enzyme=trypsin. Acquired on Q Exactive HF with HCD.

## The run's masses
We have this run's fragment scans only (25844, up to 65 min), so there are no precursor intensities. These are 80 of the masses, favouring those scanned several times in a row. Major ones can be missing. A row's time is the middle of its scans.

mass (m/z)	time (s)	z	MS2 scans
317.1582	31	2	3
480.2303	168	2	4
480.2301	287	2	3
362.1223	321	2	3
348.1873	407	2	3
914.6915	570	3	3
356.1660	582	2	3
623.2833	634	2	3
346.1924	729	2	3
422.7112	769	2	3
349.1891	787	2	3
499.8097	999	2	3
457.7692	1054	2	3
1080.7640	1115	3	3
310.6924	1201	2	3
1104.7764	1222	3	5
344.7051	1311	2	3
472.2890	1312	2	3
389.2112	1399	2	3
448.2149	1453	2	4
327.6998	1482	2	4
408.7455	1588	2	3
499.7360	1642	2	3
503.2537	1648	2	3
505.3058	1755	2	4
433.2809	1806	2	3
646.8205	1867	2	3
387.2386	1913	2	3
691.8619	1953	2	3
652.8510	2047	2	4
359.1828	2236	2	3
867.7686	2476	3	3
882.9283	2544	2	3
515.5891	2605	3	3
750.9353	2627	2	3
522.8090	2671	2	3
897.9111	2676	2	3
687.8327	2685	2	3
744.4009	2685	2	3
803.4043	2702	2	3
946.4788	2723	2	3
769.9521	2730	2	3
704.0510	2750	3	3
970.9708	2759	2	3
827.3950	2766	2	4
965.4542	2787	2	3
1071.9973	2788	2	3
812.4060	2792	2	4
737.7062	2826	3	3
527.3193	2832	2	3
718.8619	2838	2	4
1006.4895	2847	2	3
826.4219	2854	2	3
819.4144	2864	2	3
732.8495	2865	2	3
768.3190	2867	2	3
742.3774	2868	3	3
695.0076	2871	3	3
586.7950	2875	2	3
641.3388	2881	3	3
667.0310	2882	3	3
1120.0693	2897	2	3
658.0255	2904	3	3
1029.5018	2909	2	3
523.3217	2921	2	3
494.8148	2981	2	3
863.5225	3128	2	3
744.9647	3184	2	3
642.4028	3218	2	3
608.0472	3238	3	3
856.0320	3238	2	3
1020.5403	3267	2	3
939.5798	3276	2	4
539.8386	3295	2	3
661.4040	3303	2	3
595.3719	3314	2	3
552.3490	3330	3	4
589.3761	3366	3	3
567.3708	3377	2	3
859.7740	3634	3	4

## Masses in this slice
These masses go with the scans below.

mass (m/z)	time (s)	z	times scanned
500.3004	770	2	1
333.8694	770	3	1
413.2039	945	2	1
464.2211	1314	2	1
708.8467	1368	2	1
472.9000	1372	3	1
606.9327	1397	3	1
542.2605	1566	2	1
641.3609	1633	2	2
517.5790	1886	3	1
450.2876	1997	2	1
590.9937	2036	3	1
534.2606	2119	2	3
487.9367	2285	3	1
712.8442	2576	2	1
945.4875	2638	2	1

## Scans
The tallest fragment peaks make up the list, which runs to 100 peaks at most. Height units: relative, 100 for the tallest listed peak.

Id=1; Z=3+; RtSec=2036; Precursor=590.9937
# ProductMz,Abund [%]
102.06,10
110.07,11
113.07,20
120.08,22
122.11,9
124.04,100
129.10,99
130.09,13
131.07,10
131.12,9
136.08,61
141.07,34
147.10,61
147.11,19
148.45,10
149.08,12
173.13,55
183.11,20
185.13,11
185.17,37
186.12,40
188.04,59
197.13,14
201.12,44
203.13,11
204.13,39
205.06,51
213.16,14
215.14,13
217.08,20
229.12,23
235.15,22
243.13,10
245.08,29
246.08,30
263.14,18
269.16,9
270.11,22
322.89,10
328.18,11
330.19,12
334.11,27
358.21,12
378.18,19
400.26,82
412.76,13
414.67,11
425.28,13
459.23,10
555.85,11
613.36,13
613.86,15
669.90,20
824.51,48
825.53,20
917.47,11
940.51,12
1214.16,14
Peptide: GM(ox)EVIDTGKPITIPVGK (0.99)
Peaks accounted for: [(129.10, "y1-H2O"), (400.26, "y4"), (205.06, "b2"), (186.12, "y2-H2O"), (204.13, "y2"), (141.07, "b2-CH4SO"), (334.11, "b3"), (270.11, "b3-CH4SO"), (669.90, "y13 2+"), (147.11, "y1"), (613.86, "y12 2+ isotope"), (412.76, "y8 2+"), (613.36, "y12 2+"), (130.09, "y1-NH3"), (425.28, "internal-PITI"), (328.18, "internal-VID"), (555.85, "y11 2+"), (102.06, "Imm-E")]

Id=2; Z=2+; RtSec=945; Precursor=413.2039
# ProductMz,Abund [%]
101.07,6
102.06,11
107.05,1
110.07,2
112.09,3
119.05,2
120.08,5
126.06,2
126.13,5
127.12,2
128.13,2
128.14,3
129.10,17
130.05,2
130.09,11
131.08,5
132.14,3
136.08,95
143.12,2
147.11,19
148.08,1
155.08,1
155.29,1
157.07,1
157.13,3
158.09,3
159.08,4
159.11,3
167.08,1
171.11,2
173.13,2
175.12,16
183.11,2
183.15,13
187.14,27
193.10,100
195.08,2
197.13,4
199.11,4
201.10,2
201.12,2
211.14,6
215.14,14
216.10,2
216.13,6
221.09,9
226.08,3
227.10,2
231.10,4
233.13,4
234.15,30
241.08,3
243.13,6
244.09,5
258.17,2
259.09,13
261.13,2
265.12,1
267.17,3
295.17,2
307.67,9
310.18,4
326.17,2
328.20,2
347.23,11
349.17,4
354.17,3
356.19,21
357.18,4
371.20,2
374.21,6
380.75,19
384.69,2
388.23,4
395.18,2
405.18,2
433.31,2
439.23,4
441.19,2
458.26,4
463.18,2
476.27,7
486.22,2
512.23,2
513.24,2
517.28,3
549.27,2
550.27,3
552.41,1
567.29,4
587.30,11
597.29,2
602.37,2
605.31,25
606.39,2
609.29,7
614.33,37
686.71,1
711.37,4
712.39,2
Peptide: GYEELSK (0.99)
Peaks accounted for: [(193.10, "a2"), (136.08, "Imm-Y"), (234.15, "y2"), (605.31, "y5"), (147.11, "y1"), (129.10, "y1-H2O"), (259.09, "internal-EE"), (587.30, "y5-H2O"), (102.06, "Imm-E"), (347.23, "y3"), (130.09, "y1-NH3"), (221.09, "b2"), (476.27, "y4"), (216.13, "y2-H2O"), (231.10, "internal-EE-CO"), (458.26, "y4-H2O"), (241.08, "internal-EE-H2O"), (201.12, "internal-LS"), (183.11, "internal-LS-H2O"), (384.69, "y6 2+"), (173.13, "internal-LS-CO")]

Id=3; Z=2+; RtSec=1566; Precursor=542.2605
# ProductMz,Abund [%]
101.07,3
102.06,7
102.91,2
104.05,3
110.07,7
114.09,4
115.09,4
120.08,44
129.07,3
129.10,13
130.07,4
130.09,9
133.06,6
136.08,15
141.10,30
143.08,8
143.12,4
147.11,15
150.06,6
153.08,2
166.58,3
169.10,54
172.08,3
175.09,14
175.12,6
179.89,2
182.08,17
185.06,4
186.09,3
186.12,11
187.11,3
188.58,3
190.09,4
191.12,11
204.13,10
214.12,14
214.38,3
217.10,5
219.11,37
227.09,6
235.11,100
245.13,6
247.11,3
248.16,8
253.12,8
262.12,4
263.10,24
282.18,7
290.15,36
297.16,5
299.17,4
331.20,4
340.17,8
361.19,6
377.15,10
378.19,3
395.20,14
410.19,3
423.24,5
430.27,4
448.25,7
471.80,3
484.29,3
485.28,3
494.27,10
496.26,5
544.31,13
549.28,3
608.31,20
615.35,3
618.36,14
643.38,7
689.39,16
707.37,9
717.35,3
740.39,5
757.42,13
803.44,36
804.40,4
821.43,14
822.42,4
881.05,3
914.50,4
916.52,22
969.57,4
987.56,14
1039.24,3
Peptide: DFNVNVM(ox)TK (0.99)
Peaks accounted for: [(235.11, "a2"), (120.08, "Imm-F"), (263.10, "b2"), (608.31, "y5"), (147.11, "y1"), (395.20, "y3"), (821.43, "y7"), (544.31, "y5-CH4SO"), (757.42, "y7-CH4SO"), (129.10, "y1-H2O"), (377.15, "b3"), (494.27, "y4"), (707.37, "y6"), (130.09, "y1-NH3"), (248.16, "y2"), (643.38, "y6-CH4SO"), (361.19, "internal-FNV"), (804.40, "y7-NH3"), (331.20, "y3-CH4SO"), (430.27, "y4-CH4SO"), (104.05, "Imm-M")]

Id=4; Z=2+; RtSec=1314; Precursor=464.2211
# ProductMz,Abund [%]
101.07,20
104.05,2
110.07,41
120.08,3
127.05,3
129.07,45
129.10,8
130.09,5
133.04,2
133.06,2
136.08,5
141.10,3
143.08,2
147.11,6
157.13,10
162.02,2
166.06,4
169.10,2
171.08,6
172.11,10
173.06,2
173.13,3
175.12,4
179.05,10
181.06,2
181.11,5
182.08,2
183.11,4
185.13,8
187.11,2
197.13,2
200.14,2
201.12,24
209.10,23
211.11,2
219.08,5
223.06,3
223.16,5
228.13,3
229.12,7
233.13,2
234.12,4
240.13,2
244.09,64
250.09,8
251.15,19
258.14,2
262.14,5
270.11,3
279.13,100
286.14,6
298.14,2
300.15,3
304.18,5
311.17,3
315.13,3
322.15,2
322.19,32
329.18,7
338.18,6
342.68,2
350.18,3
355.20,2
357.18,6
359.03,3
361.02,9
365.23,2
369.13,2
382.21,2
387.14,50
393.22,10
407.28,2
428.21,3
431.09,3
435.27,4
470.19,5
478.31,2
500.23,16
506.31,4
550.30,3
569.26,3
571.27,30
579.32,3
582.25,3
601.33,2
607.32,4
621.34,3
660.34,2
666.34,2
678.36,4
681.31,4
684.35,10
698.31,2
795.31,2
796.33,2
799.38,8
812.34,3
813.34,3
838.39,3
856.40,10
Peptide: AGDLALHAC(cam) (0.99)
Peaks accounted for: [(244.09, "b3"), (387.14, "y3"), (129.07, "b2"), (110.07, "Imm-H"), (322.19, "internal-ALH"), (571.27, "y5"), (201.12, "internal-DL-CO"), (209.10, "internal-HA"), (101.07, "a2"), (251.15, "internal-LH"), (500.23, "y4"), (393.22, "internal-ALHA"), (179.05, "y1"), (684.35, "y6"), (157.13, "internal-LA-CO"), (856.40, "y8"), (799.38, "y7"), (250.09, "y2"), (185.13, "internal-LA"), (229.12, "internal-DL"), (329.18, "a4"), (286.14, "y5 2+"), (357.18, "b4"), (181.11, "internal-HA-CO"), (223.16, "internal-LH-CO"), (435.27, "internal-LALH"), (678.36, "b7"), (300.15, "internal-DLA"), (838.39, "y8-H2O"), (428.21, "b5"), (133.04, "Imm-C(cam)"), (342.68, "y6 2+"), (173.06, "internal-GD"), (369.13, "y3-H2O"), (660.34, "b7-H2O")]

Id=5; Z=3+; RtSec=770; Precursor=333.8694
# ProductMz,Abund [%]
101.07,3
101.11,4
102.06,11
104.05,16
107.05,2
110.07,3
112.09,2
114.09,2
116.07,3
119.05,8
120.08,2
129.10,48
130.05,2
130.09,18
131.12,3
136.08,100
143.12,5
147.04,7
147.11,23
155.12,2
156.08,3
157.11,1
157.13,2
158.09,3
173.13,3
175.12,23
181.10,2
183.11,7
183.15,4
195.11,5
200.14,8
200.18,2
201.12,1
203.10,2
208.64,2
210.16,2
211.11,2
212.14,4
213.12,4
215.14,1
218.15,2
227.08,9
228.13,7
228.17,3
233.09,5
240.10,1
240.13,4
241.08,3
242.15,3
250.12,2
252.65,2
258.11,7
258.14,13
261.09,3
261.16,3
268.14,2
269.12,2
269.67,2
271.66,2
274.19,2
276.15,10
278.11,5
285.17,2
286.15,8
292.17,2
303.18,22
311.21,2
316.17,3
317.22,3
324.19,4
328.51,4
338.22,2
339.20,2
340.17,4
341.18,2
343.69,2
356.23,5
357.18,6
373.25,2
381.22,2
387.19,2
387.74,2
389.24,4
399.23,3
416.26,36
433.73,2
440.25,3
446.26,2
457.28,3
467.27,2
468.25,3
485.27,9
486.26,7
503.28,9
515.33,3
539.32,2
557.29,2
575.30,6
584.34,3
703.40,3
Peptide: KVQEVLQR (0.99)
Peaks accounted for: [(416.26, "y3"), (175.12, "y1"), (303.18, "y2"), (102.06, "Imm-E"), (485.27, "b4"), (286.15, "y2-NH3"), (357.18, "internal-VQE"), (356.23, "b3"), (101.11, "a1"), (101.07, "Imm-Q"), (468.25, "b4-NH3"), (228.17, "b2"), (515.33, "y4"), (584.34, "b5"), (399.23, "y3-NH3"), (158.09, "y1-NH3"), (457.28, "a4"), (208.64, "y3 2+"), (338.22, "b3-H2O"), (210.16, "b2-H2O"), (339.20, "b3-NH3"), (200.18, "a2"), (112.09, "Imm-R-NH3"), (285.17, "y2-H2O"), (157.11, "y1-H2O")]

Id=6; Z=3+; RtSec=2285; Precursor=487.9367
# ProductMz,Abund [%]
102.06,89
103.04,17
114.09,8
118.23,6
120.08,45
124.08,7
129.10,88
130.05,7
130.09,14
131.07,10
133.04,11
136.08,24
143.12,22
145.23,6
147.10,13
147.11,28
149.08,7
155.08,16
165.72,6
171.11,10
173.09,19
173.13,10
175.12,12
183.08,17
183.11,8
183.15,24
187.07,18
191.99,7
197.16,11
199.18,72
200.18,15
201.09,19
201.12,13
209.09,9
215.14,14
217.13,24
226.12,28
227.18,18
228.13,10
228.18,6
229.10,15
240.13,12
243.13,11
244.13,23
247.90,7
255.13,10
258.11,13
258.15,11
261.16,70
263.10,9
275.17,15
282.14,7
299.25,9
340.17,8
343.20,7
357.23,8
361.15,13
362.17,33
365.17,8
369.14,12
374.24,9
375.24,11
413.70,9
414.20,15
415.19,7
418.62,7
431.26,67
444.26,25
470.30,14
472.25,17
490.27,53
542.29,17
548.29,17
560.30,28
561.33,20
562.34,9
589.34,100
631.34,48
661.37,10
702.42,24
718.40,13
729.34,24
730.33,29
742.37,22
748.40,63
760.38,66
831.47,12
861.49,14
Peptide: KVFDVIEAEGLNK (0.99)
Peaks accounted for: [(589.34, "b5"), (102.06, "Imm-E"), (129.10, "y1-H2O"), (261.16, "y2"), (431.26, "y4"), (760.38, "y7"), (490.27, "b4"), (631.34, "y6"), (120.08, "Imm-F"), (362.17, "internal-VFD"), (560.30, "y5"), (147.11, "y1"), (702.42, "b6"), (244.13, "y2-NH3"), (742.37, "y7-H2O"), (472.25, "b4-H2O"), (542.29, "y5-H2O"), (414.20, "internal-EGLN"), (200.18, "a2"), (130.09, "y1-NH3"), (258.11, "internal-AEG"), (831.47, "b7"), (375.24, "b3"), (374.24, "y3"), (357.23, "b3-H2O"), (343.20, "b6-NH3 2+")]

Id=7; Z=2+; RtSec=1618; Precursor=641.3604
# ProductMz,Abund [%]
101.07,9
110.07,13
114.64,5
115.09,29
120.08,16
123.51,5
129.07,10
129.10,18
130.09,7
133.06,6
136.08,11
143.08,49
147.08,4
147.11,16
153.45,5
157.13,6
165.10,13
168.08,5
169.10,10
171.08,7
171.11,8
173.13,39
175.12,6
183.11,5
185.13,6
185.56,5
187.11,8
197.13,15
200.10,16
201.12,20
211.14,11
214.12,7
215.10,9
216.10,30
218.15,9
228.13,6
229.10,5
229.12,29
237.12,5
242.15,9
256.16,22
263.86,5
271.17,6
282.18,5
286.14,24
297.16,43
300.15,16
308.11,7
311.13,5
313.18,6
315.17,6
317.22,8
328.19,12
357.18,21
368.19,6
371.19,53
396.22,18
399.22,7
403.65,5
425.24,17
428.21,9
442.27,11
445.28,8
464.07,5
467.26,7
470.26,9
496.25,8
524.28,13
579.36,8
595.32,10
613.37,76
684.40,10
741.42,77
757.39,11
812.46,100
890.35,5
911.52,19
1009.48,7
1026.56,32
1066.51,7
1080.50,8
Peptide: AALDVAGAPAQVAK (0.99)
Peaks accounted for: [(812.46, "y9"), (741.42, "y8"), (613.37, "y6"), (371.19, "b4"), (143.08, "b2"), (297.16, "internal-PAQ"), (1026.56, "y11"), (229.12, "internal-LD"), (115.09, "a2"), (286.14, "internal-DVA"), (256.16, "b3"), (201.12, "y2-NH3"), (911.52, "y10"), (129.10, "y1-H2O"), (396.22, "internal-PAQV"), (200.10, "internal-AQ"), (300.15, "internal-ALD"), (147.11, "y1"), (328.19, "internal-LDV"), (442.27, "a5"), (169.10, "internal-AP"), (129.07, "internal-AG"), (684.40, "y7"), (215.10, "internal-DV"), (101.07, "Imm-Q"), (470.26, "b5"), (218.15, "y2"), (317.22, "y3"), (187.11, "internal-DV-CO"), (445.28, "y4"), (171.11, "internal-VA"), (467.26, "internal-PAQVA"), (399.22, "internal-ALDV"), (130.09, "y1-NH3"), (157.13, "internal-AL-CO"), (228.13, "internal-QV"), (368.19, "internal-APAQ"), (185.13, "internal-AL")]

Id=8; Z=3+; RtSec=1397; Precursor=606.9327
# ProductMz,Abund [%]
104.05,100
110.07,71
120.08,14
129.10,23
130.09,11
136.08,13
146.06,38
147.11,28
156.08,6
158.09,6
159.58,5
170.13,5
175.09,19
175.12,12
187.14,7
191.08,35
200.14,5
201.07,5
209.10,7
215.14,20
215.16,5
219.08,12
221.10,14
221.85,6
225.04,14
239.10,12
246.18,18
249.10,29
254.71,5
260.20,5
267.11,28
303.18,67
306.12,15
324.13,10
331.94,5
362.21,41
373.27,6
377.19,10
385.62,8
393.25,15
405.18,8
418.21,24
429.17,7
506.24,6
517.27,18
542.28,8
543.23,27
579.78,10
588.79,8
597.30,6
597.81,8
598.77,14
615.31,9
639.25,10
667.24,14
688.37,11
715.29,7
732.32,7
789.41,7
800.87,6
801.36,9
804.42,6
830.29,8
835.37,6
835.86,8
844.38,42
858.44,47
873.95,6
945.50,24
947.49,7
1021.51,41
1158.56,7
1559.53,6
Peptide: unknown

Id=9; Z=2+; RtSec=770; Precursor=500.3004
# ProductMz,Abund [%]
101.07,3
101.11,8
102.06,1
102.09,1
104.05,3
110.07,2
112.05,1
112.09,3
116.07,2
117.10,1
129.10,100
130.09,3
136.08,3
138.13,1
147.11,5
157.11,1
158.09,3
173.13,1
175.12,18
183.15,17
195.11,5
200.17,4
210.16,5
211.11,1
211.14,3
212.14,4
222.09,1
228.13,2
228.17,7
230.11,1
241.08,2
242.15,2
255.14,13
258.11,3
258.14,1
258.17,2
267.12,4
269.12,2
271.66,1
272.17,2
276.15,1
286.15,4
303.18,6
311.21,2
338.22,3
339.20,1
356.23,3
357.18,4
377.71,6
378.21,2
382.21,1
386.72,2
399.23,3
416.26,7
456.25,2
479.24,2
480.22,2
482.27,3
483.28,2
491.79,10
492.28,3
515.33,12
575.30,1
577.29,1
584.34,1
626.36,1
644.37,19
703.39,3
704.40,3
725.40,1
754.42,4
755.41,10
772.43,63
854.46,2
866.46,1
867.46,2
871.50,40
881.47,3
Same neutral mass as scan 5, at another charge and at about the same time. The peaks in common include that scan's b2, b3, b5, y1, y2, y3 and y4.
Peptide: KVQEVLQR (0.99)
Peaks accounted for: [(772.43, "y6"), (871.50, "y7"), (644.37, "y5"), (175.12, "y1"), (515.33, "y4"), (491.79, "p-NH3 2+"), (755.41, "y6-NH3"), (101.11, "a1"), (416.26, "y3"), (228.17, "b2"), (303.18, "y2"), (377.71, "y6-H2O 2+"), (210.16, "b2-H2O"), (754.42, "y6-H2O"), (200.17, "a2"), (357.18, "internal-VQE"), (286.15, "y2-NH3"), (211.14, "b2-NH3"), (101.07, "Imm-Q"), (112.09, "Imm-R-NH3"), (338.22, "b3-H2O"), (399.23, "y3-NH3"), (258.11, "internal-QE"), (356.23, "b3"), (158.09, "y1-NH3"), (228.13, "internal-VQ"), (378.21, "y6-NH3 2+"), (258.17, "y4 2+"), (242.15, "internal-LQ"), (386.72, "y6 2+"), (584.34, "b5"), (626.36, "y5-H2O"), (157.11, "y1-H2O"), (339.20, "b3-NH3"), (230.11, "internal-QE-CO"), (102.06, "Imm-E")]

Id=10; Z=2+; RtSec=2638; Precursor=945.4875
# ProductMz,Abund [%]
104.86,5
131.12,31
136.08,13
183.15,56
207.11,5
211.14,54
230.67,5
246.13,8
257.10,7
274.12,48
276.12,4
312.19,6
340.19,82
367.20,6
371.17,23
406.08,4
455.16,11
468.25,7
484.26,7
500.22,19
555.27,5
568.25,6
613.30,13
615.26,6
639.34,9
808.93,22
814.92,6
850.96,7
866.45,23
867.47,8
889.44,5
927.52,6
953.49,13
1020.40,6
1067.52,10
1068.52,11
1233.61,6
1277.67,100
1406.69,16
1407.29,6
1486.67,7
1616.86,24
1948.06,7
Peptide: IC(cam)PLEPLNSPTLSTGYK (0.99)
Peaks accounted for: [(1277.67, "y12"), (340.19, "internal-PLE"), (183.15, "internal-PL-CO"), (211.14, "internal-PL"), (274.12, "b2"), (1616.86, "y15"), (371.17, "b3"), (866.45, "y8"), (808.93, "y15 2+"), (500.22, "internal-C(cam)PLE"), (1406.69, "y13"), (136.08, "Imm-Y"), (613.30, "b5"), (953.49, "y9"), (1068.52, "y10 isotope"), (1067.52, "y10"), (639.34, "y12 2+"), (246.13, "a2"), (468.25, "y4"), (484.26, "b4"), (367.20, "y3"), (555.27, "y5")]

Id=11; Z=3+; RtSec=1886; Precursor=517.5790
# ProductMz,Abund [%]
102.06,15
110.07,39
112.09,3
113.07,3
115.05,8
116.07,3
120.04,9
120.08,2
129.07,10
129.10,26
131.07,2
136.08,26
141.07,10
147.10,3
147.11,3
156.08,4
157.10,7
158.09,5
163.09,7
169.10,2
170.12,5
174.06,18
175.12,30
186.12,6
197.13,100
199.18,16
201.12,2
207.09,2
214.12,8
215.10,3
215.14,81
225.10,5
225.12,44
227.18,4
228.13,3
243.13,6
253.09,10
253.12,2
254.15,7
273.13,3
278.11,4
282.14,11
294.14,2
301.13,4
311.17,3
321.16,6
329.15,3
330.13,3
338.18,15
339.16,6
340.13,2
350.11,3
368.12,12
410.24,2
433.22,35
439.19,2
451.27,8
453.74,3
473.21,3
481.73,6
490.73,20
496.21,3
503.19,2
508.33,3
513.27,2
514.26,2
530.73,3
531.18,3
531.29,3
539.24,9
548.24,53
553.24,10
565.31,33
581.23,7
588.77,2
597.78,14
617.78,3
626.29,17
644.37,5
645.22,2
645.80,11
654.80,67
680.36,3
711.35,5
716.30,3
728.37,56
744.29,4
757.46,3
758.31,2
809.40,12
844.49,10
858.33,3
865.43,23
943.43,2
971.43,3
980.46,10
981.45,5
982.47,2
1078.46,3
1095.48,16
Peptide: ELGGVDDHYNLYR (0.99)
Peaks accounted for: [(215.14, "a2"), (654.80, "y11 2+"), (728.37, "y5"), (548.24, "y8 2+"), (225.12, "b2-H2O"), (110.07, "Imm-H"), (433.22, "y6 2+"), (565.31, "y4"), (175.12, "y1"), (136.08, "Imm-Y"), (129.10, "internal-GV-CO"), (865.43, "y6"), (490.73, "y7 2+"), (626.29, "y10 2+"), (1095.48, "y8"), (102.06, "a1"), (338.18, "y2"), (597.78, "y9 2+"), (368.12, "internal-DDH"), (645.80, "y11-H2O 2+"), (282.14, "b3-H2O"), (253.09, "internal-DH"), (980.46, "y7"), (539.24, "y8-H2O 2+"), (214.12, "internal-GGV"), (451.27, "y3"), (115.05, "internal-GG"), (157.10, "internal-GV"), (321.16, "y2-NH3"), (339.16, "b4-H2O"), (243.13, "b2"), (481.73, "y7-H2O 2+"), (225.10, "internal-DH-CO"), (158.09, "y1-NH3"), (711.35, "y12 2+"), (278.11, "internal-YN"), (301.13, "internal-HY"), (228.13, "internal-NL"), (617.78, "y10-NH3 2+"), (112.09, "Imm-R-NH3"), (215.10, "internal-VD"), (273.13, "internal-HY-CO"), (329.15, "internal-GGVD"), (1078.46, "y8-NH3"), (330.13, "internal-VDD"), (588.77, "y9-H2O 2+")]

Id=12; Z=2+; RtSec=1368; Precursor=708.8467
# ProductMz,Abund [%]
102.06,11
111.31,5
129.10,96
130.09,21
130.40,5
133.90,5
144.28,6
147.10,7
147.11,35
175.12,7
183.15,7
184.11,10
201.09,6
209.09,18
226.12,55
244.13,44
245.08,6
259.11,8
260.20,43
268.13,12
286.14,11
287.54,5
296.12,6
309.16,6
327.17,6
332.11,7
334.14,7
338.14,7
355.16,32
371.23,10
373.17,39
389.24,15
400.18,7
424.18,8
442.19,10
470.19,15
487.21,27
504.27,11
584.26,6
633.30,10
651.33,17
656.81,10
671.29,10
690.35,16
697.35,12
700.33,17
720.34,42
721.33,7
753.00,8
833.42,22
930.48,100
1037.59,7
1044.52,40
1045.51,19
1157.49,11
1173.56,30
Peptide: DKENPISEDELK (0.99)
Peaks accounted for: [(930.48, "y8"), (129.10, "y1-H2O"), (226.12, "b2-H2O"), (244.13, "b2"), (260.20, "y2"), (720.34, "y6"), (1044.52, "y9"), (373.17, "b3"), (147.11, "y1"), (355.16, "b3-H2O"), (1173.56, "y10"), (487.21, "b4"), (833.42, "y7"), (130.09, "y1-NH3"), (651.33, "y11 2+"), (700.33, "p-NH3 2+"), (389.24, "y3"), (470.19, "b4-NH3"), (697.35, "b6"), (504.27, "y4"), (102.06, "Imm-E"), (1157.49, "b10"), (371.23, "y3-H2O"), (633.30, "y5"), (671.29, "internal-PISEDE"), (332.11, "internal-SED"), (245.08, "internal-ED"), (584.26, "b5")]

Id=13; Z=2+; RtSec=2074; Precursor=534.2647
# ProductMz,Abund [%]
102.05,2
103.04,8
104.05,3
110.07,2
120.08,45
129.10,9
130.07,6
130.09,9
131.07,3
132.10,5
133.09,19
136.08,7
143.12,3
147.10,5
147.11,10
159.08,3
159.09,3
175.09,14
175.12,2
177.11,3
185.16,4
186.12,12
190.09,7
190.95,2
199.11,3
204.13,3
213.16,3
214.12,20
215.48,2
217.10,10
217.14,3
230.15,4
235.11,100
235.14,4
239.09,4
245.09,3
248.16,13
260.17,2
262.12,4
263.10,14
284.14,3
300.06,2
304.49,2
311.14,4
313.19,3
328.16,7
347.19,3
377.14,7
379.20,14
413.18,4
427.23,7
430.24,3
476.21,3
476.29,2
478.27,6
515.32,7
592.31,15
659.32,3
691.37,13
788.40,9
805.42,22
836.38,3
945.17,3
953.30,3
Compared with scan 3, this peptide measures about 15.99 Da lighter. Recurring here: scan 3's b2, b3, y1 and y2. Moved by the same mass: that scan's y3 to 379.20, y4 to 478.27, y5 to 592.31, y6 to 691.37, y7 to 805.42.
Peptide: DFNVNVMTK (0.99)
Peaks accounted for: [(235.11, "a2"), (120.08, "Imm-F"), (805.42, "y7"), (214.12, "internal-NV"), (592.31, "y5"), (379.20, "y3"), (263.10, "b2"), (691.37, "y6"), (248.16, "y2"), (186.12, "internal-NV-CO"), (147.11, "y1"), (130.09, "y1-NH3"), (129.10, "y1-H2O"), (788.40, "y7-NH3"), (377.14, "b3"), (328.16, "internal-NVN"), (427.23, "internal-NVNV"), (478.27, "y4"), (262.12, "internal-FN"), (230.15, "y2-H2O"), (313.19, "internal-VNV"), (476.21, "b4"), (245.09, "b2-H2O"), (104.05, "Imm-M")]

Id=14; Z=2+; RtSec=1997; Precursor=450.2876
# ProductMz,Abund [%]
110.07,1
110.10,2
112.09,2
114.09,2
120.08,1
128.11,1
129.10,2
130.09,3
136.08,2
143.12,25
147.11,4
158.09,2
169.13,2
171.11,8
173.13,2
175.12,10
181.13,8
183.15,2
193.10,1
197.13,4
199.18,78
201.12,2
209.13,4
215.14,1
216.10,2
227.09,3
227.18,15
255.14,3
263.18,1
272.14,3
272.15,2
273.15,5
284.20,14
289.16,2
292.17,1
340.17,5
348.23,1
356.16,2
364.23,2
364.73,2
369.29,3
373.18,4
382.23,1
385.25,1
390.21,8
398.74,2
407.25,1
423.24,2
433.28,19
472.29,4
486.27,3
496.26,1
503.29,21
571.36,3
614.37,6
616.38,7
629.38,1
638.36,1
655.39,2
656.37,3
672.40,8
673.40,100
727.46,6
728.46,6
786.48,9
Peptide: LIGIITNR (0.99)
Peaks accounted for: [(673.40, "y6"), (199.18, "a2"), (143.12, "internal-IG-CO"), (503.29, "y4"), (227.18, "b2"), (284.20, "b3"), (175.12, "y1"), (786.48, "y7"), (390.21, "y3"), (171.11, "internal-IG"), (616.38, "y5"), (373.18, "y3-NH3"), (197.13, "internal-IT-H2O"), (656.37, "y6-NH3"), (486.27, "y4-NH3"), (272.14, "y2-NH3"), (158.09, "y1-NH3"), (289.16, "y2"), (112.09, "Imm-R-NH3"), (655.39, "y6-H2O"), (216.10, "internal-TN"), (385.25, "internal-GIIT"), (215.14, "internal-IT")]

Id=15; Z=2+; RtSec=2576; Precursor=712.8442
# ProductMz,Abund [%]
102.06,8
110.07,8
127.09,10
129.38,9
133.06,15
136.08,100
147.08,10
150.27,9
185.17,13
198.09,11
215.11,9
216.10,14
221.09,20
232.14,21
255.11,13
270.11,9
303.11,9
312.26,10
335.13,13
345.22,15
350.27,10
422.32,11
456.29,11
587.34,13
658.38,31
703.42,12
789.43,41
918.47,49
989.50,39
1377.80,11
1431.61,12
Peptide: YGNTAEMAEILGR (0.99)
Peaks accounted for: [(136.08, "Imm-Y"), (918.47, "y8"), (789.43, "y7"), (989.50, "y9"), (658.38, "y6"), (232.14, "y2"), (221.09, "b2"), (345.22, "y3"), (216.10, "internal-NT"), (335.13, "b3"), (587.34, "y5"), (198.09, "internal-NT-H2O"), (215.11, "y2-NH3"), (102.06, "Imm-E")]

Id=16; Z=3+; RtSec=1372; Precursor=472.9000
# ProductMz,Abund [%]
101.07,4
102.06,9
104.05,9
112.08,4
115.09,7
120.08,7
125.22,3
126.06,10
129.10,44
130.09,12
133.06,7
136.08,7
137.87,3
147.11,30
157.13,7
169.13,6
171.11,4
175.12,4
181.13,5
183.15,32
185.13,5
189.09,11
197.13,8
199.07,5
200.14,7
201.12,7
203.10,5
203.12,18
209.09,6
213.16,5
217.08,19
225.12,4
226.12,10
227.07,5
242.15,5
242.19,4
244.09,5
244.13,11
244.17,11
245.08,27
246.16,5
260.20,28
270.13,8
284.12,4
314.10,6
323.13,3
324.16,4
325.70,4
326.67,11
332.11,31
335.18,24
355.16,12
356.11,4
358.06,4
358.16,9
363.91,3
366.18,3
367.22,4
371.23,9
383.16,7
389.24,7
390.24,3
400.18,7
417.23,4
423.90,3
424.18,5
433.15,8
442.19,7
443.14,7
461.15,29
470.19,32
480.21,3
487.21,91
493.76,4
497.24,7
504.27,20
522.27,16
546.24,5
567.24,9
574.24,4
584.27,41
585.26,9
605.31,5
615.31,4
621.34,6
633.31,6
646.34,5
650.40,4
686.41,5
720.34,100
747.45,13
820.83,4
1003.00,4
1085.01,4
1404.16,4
The same neutral mass as scan 12, at another charge and at about the same time. Recurring here: scan 12's b4, b5, y1, y2, y3, y4, y5 and y6.
Peptide: DKENPISEDELK (0.99)
Peaks accounted for: [(720.34, "y6"), (487.21, "b4"), (129.10, "y1-H2O"), (584.27, "b5"), (470.19, "b4-NH3"), (332.11, "internal-SED"), (147.11, "y1"), (461.15, "internal-SEDE"), (260.20, "y2"), (504.27, "y4"), (130.09, "y1-NH3"), (355.16, "b3-H2O"), (244.13, "b2"), (226.12, "b2-H2O"), (102.06, "Imm-E"), (358.16, "internal-DEL"), (567.24, "b5-NH3"), (371.23, "y3-H2O"), (389.24, "y3"), (314.10, "internal-SED-H2O"), (633.31, "y5"), (242.19, "y2-H2O"), (284.12, "b5-NH3 2+")]

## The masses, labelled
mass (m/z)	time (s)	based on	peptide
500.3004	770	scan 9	KVQEVLQR
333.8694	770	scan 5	KVQEVLQR
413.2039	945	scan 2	GYEELSK
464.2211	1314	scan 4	AGDLALHAC(cam)
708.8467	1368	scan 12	DKENPISEDELK
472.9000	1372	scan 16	DKENPISEDELK
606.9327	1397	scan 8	unknown
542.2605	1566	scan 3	DFNVNVM(ox)TK
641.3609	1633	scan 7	AALDVAGAPAQVAK
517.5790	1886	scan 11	ELGGVDDHYNLYR
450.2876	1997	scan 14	LIGIITNR
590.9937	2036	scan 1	GM(ox)EVIDTGKPITIPVGK
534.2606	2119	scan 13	DFNVNVMTK
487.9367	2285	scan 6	KVFDVIEAEGLNK
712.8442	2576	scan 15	YGNTAEMAEILGR
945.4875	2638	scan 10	IC(cam)PLEPLNSPTLSTGYK